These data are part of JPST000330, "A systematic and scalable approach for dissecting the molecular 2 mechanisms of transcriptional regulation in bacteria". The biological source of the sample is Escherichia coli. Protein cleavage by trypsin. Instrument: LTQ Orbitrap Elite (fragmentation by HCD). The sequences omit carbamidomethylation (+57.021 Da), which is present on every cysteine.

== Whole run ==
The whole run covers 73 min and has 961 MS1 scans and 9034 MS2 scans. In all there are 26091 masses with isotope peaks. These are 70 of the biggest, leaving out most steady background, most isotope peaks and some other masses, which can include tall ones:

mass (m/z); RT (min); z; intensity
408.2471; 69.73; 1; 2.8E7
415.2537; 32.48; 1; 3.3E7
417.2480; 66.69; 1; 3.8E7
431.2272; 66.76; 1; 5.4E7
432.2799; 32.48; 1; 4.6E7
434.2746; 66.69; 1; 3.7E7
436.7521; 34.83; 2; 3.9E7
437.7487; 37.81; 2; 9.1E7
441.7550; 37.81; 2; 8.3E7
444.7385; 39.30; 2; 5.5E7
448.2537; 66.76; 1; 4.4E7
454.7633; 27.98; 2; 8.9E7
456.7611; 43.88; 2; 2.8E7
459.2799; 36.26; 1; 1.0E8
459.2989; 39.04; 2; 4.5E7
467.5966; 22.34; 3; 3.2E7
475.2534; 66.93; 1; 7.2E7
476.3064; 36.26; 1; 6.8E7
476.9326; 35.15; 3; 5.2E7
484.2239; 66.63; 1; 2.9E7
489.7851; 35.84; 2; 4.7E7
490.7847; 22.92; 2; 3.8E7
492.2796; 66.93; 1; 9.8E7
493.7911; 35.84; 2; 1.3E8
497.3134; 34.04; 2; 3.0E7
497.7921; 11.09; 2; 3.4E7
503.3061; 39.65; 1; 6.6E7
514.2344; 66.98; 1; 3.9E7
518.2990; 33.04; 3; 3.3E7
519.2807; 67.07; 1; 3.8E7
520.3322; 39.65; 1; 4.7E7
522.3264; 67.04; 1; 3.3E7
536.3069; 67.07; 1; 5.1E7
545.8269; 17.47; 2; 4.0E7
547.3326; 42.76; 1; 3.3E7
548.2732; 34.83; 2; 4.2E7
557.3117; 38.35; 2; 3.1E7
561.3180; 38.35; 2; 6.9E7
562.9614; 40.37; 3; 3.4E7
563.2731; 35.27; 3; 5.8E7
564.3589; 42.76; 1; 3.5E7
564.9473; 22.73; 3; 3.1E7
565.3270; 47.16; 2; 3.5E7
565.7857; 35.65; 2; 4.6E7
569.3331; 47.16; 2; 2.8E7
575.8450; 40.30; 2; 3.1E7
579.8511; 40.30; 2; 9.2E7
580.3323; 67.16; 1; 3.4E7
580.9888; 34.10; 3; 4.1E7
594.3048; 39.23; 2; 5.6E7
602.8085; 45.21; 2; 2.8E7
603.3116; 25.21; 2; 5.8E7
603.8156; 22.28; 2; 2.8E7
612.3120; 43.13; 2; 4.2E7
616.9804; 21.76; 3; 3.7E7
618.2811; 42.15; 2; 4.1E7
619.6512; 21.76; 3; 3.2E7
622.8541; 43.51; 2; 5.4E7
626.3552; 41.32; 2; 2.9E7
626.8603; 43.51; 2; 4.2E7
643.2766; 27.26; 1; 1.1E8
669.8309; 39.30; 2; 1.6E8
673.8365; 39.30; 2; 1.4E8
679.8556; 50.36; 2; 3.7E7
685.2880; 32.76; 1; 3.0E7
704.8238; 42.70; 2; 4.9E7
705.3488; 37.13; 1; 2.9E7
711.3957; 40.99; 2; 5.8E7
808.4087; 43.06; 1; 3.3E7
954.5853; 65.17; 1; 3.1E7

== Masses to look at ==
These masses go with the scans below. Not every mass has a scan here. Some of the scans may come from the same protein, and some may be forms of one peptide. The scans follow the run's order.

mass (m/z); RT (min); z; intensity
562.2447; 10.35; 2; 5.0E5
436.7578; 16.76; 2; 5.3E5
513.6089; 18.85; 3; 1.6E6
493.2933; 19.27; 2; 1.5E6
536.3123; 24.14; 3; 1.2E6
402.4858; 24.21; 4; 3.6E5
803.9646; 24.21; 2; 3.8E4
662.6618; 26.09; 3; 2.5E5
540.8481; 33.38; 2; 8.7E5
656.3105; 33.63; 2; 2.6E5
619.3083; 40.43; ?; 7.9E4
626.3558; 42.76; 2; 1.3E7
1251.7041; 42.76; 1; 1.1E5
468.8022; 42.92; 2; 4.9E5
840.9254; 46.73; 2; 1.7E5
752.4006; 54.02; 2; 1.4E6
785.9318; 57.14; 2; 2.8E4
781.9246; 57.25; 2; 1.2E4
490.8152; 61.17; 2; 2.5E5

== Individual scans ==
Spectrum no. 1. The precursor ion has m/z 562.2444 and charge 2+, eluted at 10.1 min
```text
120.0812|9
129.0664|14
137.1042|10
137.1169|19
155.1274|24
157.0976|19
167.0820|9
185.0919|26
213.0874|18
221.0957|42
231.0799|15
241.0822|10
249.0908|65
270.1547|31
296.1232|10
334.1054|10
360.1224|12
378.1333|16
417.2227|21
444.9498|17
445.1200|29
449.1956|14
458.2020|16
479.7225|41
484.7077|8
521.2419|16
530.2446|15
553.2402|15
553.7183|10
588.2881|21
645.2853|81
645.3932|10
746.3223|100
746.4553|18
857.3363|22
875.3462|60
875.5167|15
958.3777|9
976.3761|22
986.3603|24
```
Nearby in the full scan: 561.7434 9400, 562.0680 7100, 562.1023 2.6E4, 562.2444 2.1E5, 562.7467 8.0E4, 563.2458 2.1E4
Assignment: M(+15.99)TETGGNFDK(+8.01)
Match confidence: almost certain
From: 3-hydroxydecanoyl-[acyl-carrier-protein] dehydratase (fabA, P0A6Q4)
Assignments:
| m/z | ion |
|---|---|
| 120.08 | F immonium |
| 137.12 | y(1)-H2O |
| 155.13 | y(1) |
| 185.09 | b(2)-CH4SO |
| 221.10 | a(2) |
| 231.08 | b(2)-H2O |
| 249.09 | b(2) |
| 270.15 | y(2) |
| 360.12 | b(3)-H2O |
| 378.13 | b(3) |
| 417.22 | y(3) |
| 479.72 | y(9)-H2O++ |
| 530.24 | precursor-CH4SO++ |
| 553.24 | precursor-H2O++ |
| 588.29 | y(5) |

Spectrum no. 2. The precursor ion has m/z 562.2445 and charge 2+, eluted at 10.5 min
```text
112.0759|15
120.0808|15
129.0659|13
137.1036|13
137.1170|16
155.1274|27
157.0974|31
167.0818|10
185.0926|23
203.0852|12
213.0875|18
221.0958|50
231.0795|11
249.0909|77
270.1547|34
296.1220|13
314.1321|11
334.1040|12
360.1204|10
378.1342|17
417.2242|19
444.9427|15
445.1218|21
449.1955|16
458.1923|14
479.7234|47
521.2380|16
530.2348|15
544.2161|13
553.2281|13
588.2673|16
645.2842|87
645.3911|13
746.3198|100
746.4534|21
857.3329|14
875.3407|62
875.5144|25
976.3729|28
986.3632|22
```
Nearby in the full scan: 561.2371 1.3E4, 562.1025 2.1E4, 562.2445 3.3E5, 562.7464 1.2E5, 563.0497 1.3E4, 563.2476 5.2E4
Same precursor as scan 1 and at about the same time. Recurring here: that scan's b(2), b(3), y(1), y(2) and y(3).
Assignment: M(+15.99)TETGGNFDK(+8.01)
Match confidence: almost certain
From: 3-hydroxydecanoyl-[acyl-carrier-protein] dehydratase (fabA, P0A6Q4)
Assignments:
| m/z | ion |
|---|---|
| 120.08 | F immonium |
| 137.12 | y(1)-H2O |
| 155.13 | y(1) |
| 185.09 | b(2)-CH4SO |
| 221.10 | a(2) |
| 231.08 | b(2)-H2O |
| 249.09 | b(2) |
| 270.15 | y(2) |
| 314.13 | b(3)-CH4SO |
| 360.12 | b(3)-H2O |
| 378.13 | b(3) |
| 417.22 | y(3) |
| 479.72 | y(9)-H2O++ |

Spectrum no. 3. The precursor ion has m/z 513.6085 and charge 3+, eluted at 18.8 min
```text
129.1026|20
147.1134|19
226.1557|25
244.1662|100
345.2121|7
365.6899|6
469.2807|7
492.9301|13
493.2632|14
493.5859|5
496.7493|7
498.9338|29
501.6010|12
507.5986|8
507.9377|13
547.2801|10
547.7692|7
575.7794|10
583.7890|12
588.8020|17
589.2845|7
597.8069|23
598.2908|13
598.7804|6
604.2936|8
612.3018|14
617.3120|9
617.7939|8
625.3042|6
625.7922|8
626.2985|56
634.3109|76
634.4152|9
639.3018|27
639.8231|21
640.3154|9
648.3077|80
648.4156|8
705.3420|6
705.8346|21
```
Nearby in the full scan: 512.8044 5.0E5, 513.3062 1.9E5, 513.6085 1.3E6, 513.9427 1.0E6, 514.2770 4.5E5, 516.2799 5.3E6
Assignment: RGVCTRVYTTTPK
Match confidence: almost certain
From: Small ribosomal subunit protein uS12 (rpsL, P0A7S5)
Assignments:
| m/z | ion |
|---|---|
| 129.10 | y(1)-H2O |
| 147.11 | y(1) |
| 226.16 | y(2)-H2O |
| 244.17 | y(2) |
| 345.21 | y(3) |
| 365.69 | b(6)++ |
| 496.75 | b(8)++ |
| 507.60 | precursor-H2O+++ |
| 507.94 | precursor-NH3+++ |
| 547.28 | b(9)++ |
| 588.80 | b(10)-H2O++ |
| 589.28 | b(10)-NH3++ |
| 597.81 | b(10)++ |
| 639.30 | b(11)-H2O++ |
| 639.82 | b(11)-NH3++ |
| 640.32 | b(11)-NH3++ isotope |
| 648.31 | b(11)++ |

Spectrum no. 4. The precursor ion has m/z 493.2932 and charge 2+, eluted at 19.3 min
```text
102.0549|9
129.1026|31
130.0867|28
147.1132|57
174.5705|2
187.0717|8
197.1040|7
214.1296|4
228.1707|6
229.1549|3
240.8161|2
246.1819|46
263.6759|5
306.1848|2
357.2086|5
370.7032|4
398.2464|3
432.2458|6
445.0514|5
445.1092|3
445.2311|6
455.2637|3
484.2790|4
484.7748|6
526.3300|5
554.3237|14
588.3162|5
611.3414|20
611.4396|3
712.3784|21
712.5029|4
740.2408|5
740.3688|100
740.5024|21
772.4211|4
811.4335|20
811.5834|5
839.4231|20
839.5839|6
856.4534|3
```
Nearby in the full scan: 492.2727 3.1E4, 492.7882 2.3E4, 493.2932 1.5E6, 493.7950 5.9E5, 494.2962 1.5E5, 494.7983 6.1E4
Assignment: GRALGVGEVK
Match confidence: almost certain
From: 3-hydroxydecanoyl-[acyl-carrier-protein] dehydratase (fabA, P0A6Q4)
Assignments:
| m/z | ion |
|---|---|
| 102.05 | E immonium |
| 129.10 | y(1)-H2O |
| 130.09 | y(1)-NH3 |
| 147.11 | y(1) |
| 187.07 | internal GE |
| 197.10 | b(2)-NH3 |
| 214.13 | b(2) |
| 228.17 | y(2)-H2O |
| 229.15 | y(2)-NH3 |
| 246.18 | y(2) |
| 306.18 | b(7)++ |
| 357.21 | y(3)-H2O |
| 370.70 | b(8)++ |
| 398.25 | b(4) |
| 432.25 | y(4) |
| 455.26 | b(5) |
| 484.28 | precursor-H2O++ |
| 484.77 | precursor-NH3++ |
| 554.32 | b(6) |
| 588.32 | y(6) |
| 611.34 | b(7) |
| 772.42 | y(8) |

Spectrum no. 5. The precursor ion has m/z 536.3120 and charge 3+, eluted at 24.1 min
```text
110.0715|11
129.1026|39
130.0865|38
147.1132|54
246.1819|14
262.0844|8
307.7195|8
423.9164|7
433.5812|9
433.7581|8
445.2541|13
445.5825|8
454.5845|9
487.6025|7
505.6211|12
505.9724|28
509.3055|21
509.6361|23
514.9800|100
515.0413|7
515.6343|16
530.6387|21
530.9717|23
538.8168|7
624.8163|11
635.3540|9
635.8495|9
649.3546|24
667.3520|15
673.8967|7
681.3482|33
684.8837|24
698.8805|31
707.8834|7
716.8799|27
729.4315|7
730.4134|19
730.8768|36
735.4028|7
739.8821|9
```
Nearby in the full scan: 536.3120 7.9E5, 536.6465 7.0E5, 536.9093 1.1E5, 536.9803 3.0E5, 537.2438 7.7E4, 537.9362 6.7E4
Assignment: M(+15.99)NIRPLHDRVIVK
Match confidence: almost certain
From: Co-chaperonin GroES (groES, P0A6G1)
Assignments:
| m/z | ion |
|---|---|
| 110.07 | H immonium |
| 129.10 | y(1)-H2O |
| 130.09 | y(1)-NH3 |
| 147.11 | y(1) |
| 246.18 | y(2) |
| 262.08 | b(2) |
| 307.72 | y(5)++ |
| 433.76 | y(7)++ |
| 514.98 | precursor-CH4SO+++ |
| 530.64 | precursor-NH3+++ |
| 530.97 | precursor-NH3+++ isotope |
| 538.82 | y(9)++ |
| 624.82 | b(10)++ |
| 681.35 | b(11)++ |
| 729.43 | y(6) |

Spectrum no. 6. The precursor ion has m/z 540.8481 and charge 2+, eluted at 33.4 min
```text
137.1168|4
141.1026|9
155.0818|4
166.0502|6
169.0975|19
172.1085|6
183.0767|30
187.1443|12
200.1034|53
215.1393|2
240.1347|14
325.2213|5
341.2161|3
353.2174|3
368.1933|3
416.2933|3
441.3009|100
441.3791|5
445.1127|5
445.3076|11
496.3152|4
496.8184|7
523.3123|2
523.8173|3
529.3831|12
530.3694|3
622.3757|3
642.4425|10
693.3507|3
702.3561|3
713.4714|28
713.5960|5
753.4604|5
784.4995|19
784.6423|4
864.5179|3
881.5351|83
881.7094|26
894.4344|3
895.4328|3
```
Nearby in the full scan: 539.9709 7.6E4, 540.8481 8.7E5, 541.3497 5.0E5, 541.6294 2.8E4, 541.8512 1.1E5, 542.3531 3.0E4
Assignment: AQPAAIIRIK
Match confidence: almost certain
From: Dihydroneopterin triphosphate 2'-epimerase (folX, P0AC21)
Assignments:
| m/z | ion |
|---|---|
| 141.10 | internal PA-CO |
| 169.10 | internal PA |
| 172.11 | a(2) |
| 183.08 | b(2)-NH3 |
| 200.10 | b(2) |
| 240.13 | internal PAA |
| 353.22 | internal PAAI |
| 368.19 | b(4) |
| 441.30 | y(8)++ |
| 496.82 | y(9)-NH3++ |
| 529.38 | y(4) |

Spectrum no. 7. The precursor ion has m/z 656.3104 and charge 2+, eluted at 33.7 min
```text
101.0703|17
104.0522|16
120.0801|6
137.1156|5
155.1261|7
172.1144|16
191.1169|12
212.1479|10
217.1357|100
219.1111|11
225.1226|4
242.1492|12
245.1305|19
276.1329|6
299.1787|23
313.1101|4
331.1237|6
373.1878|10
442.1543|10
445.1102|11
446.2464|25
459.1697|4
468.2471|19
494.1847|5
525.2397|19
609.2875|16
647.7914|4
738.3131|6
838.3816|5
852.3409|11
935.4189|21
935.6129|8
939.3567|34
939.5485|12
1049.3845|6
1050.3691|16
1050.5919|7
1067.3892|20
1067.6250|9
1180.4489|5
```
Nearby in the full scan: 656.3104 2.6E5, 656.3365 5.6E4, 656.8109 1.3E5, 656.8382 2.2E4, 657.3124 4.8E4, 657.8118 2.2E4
Assignment: MLQSNEYFSGK(+8.01)
Match confidence: almost certain
From: Pyrimidine/purine nucleoside phosphorylase (ppnP, P0C039)
Assignments:
| m/z | ion |
|---|---|
| 101.07 | Q immonium |
| 104.05 | M immonium |
| 120.08 | F immonium |
| 137.12 | y(1)-H2O |
| 155.13 | y(1) |
| 212.15 | y(2) |
| 217.14 | a(2) |
| 242.15 | internal LQ |
| 245.13 | b(2) |
| 299.18 | y(3) |
| 313.11 | internal SNE-H2O |
| 331.12 | internal SNE |
| 373.19 | b(3) |
| 446.25 | y(4) |
| 494.18 | internal SNEY |
| 525.24 | y(9)-H2O++ |
| 647.79 | precursor-NH3++ |

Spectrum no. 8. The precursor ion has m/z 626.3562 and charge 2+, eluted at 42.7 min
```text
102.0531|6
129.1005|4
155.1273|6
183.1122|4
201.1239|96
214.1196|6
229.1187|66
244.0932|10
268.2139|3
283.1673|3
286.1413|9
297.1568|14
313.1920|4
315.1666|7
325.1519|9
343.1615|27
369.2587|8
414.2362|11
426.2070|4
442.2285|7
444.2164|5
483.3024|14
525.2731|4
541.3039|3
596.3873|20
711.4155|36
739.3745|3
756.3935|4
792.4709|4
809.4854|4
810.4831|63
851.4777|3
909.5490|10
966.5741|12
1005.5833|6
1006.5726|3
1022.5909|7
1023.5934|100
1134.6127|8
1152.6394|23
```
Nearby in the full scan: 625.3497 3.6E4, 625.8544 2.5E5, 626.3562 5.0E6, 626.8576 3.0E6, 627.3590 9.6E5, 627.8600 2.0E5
Assignment: VEGGVVDLNTLK(+8.01)
Match confidence: almost certain
From: Large ribosomal subunit protein uL15 (rplO, P66072)
Assignments:
| m/z | ion |
|---|---|
| 102.05 | E immonium |
| 155.13 | y(1) |
| 201.12 | a(2) |
| 214.12 | internal GGV |
| 229.12 | b(2) |
| 244.09 | internal EGG |
| 268.21 | y(2) |
| 286.14 | b(3) |
| 313.19 | internal GGVV |
| 315.17 | a(4) |
| 325.15 | b(4)-H2O |
| 343.16 | b(4) |
| 369.26 | y(3) |
| 414.24 | a(5) |
| 442.23 | b(5) |
| 444.22 | internal DLNT |
| 483.30 | y(4) |
| 541.30 | b(6) |
| 596.39 | y(5) |
| 711.42 | y(6) |
| 792.47 | y(7)-H2O |
| 810.48 | y(7) |
| 909.55 | y(8) |
| 966.57 | y(9) |
| 1005.58 | y(10)-H2O |
| 1006.57 | y(10)-NH3 |
| 1023.59 | y(10) |
| 1152.64 | y(11) |

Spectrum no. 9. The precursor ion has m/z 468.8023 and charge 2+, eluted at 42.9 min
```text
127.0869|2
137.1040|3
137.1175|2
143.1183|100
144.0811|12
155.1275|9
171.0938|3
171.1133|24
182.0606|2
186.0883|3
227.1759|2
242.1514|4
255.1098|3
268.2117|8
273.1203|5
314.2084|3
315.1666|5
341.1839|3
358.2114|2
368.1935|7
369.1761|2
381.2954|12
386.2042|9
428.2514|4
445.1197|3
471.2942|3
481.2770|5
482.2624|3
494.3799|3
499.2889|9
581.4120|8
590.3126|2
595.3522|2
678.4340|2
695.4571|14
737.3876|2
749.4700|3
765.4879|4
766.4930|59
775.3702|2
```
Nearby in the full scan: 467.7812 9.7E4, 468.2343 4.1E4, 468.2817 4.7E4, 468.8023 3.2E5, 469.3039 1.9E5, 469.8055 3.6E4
Assignment: GIANSILIK(+8.01)
Match confidence: almost certain
From: Enolase (eno, P0A6Q1)
Assignments:
| m/z | ion |
|---|---|
| 137.12 | y(1)-H2O |
| 143.12 | a(2) |
| 155.13 | y(1) |
| 171.11 | b(2) |
| 186.09 | internal AN |
| 227.18 | internal IL |
| 242.15 | b(3) |
| 255.11 | internal ANS-H2O |
| 268.21 | y(2) |
| 273.12 | internal ANS |
| 314.21 | internal SIL |
| 315.17 | internal NSI |
| 381.30 | y(3) |
| 386.20 | internal IANS |
| 428.25 | internal NSIL |
| 494.38 | y(4) |
| 581.41 | y(5) |
| 678.43 | y(6)-NH3 |
| 695.46 | y(6) |
| 749.47 | y(7)-NH3 |
| 766.49 | y(7) |

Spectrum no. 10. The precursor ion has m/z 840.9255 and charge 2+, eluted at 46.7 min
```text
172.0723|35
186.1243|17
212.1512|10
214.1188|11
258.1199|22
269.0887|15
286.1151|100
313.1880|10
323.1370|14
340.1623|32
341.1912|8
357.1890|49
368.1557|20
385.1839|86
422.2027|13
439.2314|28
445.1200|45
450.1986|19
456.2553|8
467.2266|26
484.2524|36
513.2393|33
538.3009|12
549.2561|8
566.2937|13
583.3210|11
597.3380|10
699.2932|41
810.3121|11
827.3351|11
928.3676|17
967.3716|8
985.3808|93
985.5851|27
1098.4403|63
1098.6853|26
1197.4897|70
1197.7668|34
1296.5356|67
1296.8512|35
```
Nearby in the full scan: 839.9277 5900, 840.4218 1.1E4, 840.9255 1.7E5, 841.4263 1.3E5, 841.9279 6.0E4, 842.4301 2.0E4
Assignment: GNNVVVLGTQWGDEGK(+8.01)
Match confidence: almost certain
From: Adenylosuccinate synthetase (purA, P0A7D6)
Assignments:
| m/z | ion |
|---|---|
| 172.07 | b(2) |
| 212.15 | y(2) |
| 258.12 | a(3) |
| 269.09 | b(3)-NH3 |
| 286.12 | b(3) |
| 313.19 | internal NVV |
| 341.19 | y(3) |
| 357.19 | a(4) |
| 368.16 | b(4)-NH3 |
| 385.18 | b(4) |
| 456.26 | a(5) |
| 467.23 | b(5)-NH3 |
| 484.25 | b(5) |
| 513.24 | y(5) |
| 566.29 | b(6)-NH3 |
| 583.32 | b(6) |

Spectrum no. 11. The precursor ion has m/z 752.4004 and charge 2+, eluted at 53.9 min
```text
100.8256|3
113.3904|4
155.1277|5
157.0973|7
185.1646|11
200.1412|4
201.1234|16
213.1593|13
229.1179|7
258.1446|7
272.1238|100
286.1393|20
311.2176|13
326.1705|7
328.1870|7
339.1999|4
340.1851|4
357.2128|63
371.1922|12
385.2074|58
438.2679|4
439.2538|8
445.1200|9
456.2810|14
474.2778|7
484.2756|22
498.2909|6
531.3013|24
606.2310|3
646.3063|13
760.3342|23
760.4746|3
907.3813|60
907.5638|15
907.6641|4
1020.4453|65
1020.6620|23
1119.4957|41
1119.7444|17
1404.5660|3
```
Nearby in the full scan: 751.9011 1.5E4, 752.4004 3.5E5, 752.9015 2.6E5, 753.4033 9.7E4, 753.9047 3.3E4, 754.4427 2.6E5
Assignment: VGDIVIFNDGYGVK(+8.01)
Match confidence: almost certain
From: Co-chaperonin GroES (groES, P0A6G1)
Assignments:
| m/z | ion |
|---|---|
| 155.13 | y(1) |
| 157.10 | b(2) |
| 272.12 | b(3) |
| 286.14 | internal GDI |
| 311.22 | y(3) |
| 328.19 | internal DIV |
| 357.21 | a(4) |
| 385.21 | b(4) |
| 456.28 | a(5) |
| 474.28 | y(4) |
| 484.28 | b(5) |
| 531.30 | y(5) |

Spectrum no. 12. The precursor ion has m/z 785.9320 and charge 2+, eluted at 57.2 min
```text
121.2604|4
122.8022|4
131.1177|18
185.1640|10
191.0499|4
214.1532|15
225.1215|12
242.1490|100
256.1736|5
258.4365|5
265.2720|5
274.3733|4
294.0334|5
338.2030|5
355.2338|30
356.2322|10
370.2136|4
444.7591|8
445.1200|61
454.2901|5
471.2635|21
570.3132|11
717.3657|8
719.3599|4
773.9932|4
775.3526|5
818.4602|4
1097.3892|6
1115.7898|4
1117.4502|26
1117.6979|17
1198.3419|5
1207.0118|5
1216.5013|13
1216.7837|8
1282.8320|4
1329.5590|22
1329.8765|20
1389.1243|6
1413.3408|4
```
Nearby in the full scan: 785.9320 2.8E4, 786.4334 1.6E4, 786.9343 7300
Assignment: IQLVGDDLFVTNTK(+8.01)
Match confidence: almost certain
From: Enolase (eno, P0A6Q1)
Assignments:
| m/z | ion |
|---|---|
| 214.15 | a(2) |
| 225.12 | b(2)-NH3 |
| 242.15 | b(2) |
| 256.17 | y(2) |
| 338.20 | b(3)-NH3 |
| 355.23 | b(3) |
| 356.23 | b(3) isotope |
| 370.21 | y(3) |
| 454.29 | b(4) |
| 471.26 | y(4) |

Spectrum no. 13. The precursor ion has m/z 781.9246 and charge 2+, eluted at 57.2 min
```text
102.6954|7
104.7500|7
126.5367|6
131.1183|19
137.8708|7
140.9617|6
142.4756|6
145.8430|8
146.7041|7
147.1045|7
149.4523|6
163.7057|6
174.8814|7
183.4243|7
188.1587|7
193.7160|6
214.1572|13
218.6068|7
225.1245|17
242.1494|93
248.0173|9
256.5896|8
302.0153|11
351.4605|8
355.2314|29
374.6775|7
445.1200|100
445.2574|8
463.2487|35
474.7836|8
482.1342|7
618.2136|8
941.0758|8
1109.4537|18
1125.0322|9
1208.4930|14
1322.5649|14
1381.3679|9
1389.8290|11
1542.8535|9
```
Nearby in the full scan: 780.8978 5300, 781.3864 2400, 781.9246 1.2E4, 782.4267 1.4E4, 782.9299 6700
Compared with scan 12, this peptide measures about 8.01 Da lighter. Shared peaks include that scan's b(2) and b(3). Shifted by that mass: scan 12's y(4) to 463.25.
Assignment: IQLVGDDLFVTNTK
Match confidence: about even
From: Enolase (eno, P0A6Q1), if the peptide is right
Assignments:
| m/z | ion |
|---|---|
| 214.16 | a(2) |
| 225.12 | b(2)-NH3 |
| 242.15 | b(2) |
| 355.23 | b(3) |
| 445.26 | y(4)-H2O |
| 463.25 | y(4) |

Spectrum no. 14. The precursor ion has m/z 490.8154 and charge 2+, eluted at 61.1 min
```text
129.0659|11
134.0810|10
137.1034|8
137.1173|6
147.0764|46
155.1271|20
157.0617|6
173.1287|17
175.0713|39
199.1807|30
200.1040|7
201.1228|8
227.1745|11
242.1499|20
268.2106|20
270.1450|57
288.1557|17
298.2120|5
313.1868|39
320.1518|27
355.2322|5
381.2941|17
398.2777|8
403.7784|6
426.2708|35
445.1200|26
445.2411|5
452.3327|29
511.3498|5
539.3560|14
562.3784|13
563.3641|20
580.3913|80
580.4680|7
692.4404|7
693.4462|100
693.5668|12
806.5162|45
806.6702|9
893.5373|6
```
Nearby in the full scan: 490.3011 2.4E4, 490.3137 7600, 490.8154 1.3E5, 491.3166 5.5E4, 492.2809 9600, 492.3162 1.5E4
Assignment: SSLIQALLK(+8.01)
Match confidence: almost certain
From: Guanylate kinase (gmk, Q8XD88)
Assignments:
| m/z | ion |
|---|---|
| 137.12 | y(1)-H2O |
| 147.08 | a(2) |
| 155.13 | y(1) |
| 157.06 | b(2)-H2O |
| 173.13 | internal SL-CO |
| 175.07 | b(2) |
| 199.18 | internal LI-CO |
| 200.10 | internal QA |
| 201.12 | internal SL |
| 227.17 | internal LI |
| 242.15 | internal IQ |
| 268.21 | y(2) |
| 270.15 | b(3)-H2O |
| 288.16 | b(3) |
| 298.21 | internal ALL |
| 313.19 | internal IQA |
| 355.23 | internal LIQ |
| 381.29 | y(3) |
| 403.78 | y(7)++ |
| 426.27 | internal LIQA |
| 452.33 | y(4) |
| 563.36 | y(5)-NH3 |
| 580.39 | y(5) |

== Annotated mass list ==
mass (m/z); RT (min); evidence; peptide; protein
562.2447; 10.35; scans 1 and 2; M(+15.99)TETGGNFDK(+8.01); fabA
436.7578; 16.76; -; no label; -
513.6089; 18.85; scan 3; RGVCTRVYTTTPK; rpsL
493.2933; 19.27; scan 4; GRALGVGEVK; fabA
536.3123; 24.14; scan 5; M(+15.99)NIRPLHDRVIVK; groES
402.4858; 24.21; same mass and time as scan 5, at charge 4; M(+15.99)NIRPLHDRVIVK; groES
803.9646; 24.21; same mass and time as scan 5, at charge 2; M(+15.99)NIRPLHDRVIVK; groES
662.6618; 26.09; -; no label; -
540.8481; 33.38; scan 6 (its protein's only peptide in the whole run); AQPAAIIRIK; folX (rests on one peptide)
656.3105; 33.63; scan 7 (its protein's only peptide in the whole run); MLQSNEYFSGK(+8.01); ppnP (rests on one peptide)
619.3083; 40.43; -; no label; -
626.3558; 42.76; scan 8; VEGGVVDLNTLK(+8.01); rplO
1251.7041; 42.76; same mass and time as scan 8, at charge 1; VEGGVVDLNTLK(+8.01); rplO
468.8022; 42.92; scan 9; GIANSILIK(+8.01); eno
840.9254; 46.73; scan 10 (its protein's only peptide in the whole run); GNNVVVLGTQWGDEGK(+8.01); purA (rests on one peptide)
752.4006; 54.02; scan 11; VGDIVIFNDGYGVK(+8.01); groES
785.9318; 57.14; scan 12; IQLVGDDLFVTNTK(+8.01); eno
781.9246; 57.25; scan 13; IQLVGDDLFVTNTK (uncertain); eno, if the peptide is right
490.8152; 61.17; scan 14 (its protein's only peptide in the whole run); SSLIQALLK(+8.01); gmk (rests on one peptide)

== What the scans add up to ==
- Scans 1, 2 and 4: 2 peptides of 3-hydroxydecanoyl-[acyl-carrier-protein] dehydratase (fabA, P0A6Q4). These scans cover residues 43-52 and 104-113 of its 172 residues.
- Scans 5 and 11: 2 peptides of Co-chaperonin GroES (groES, P0A6G1). These scans cover residues 1-13 and 61-74 of its 97 residues.
- Scans 9 and 12: 2 peptides of Enolase (eno, P0A6Q1). These scans cover residues 312-325 and 334-342 of its 432 residues. Scan 13 may belong here too.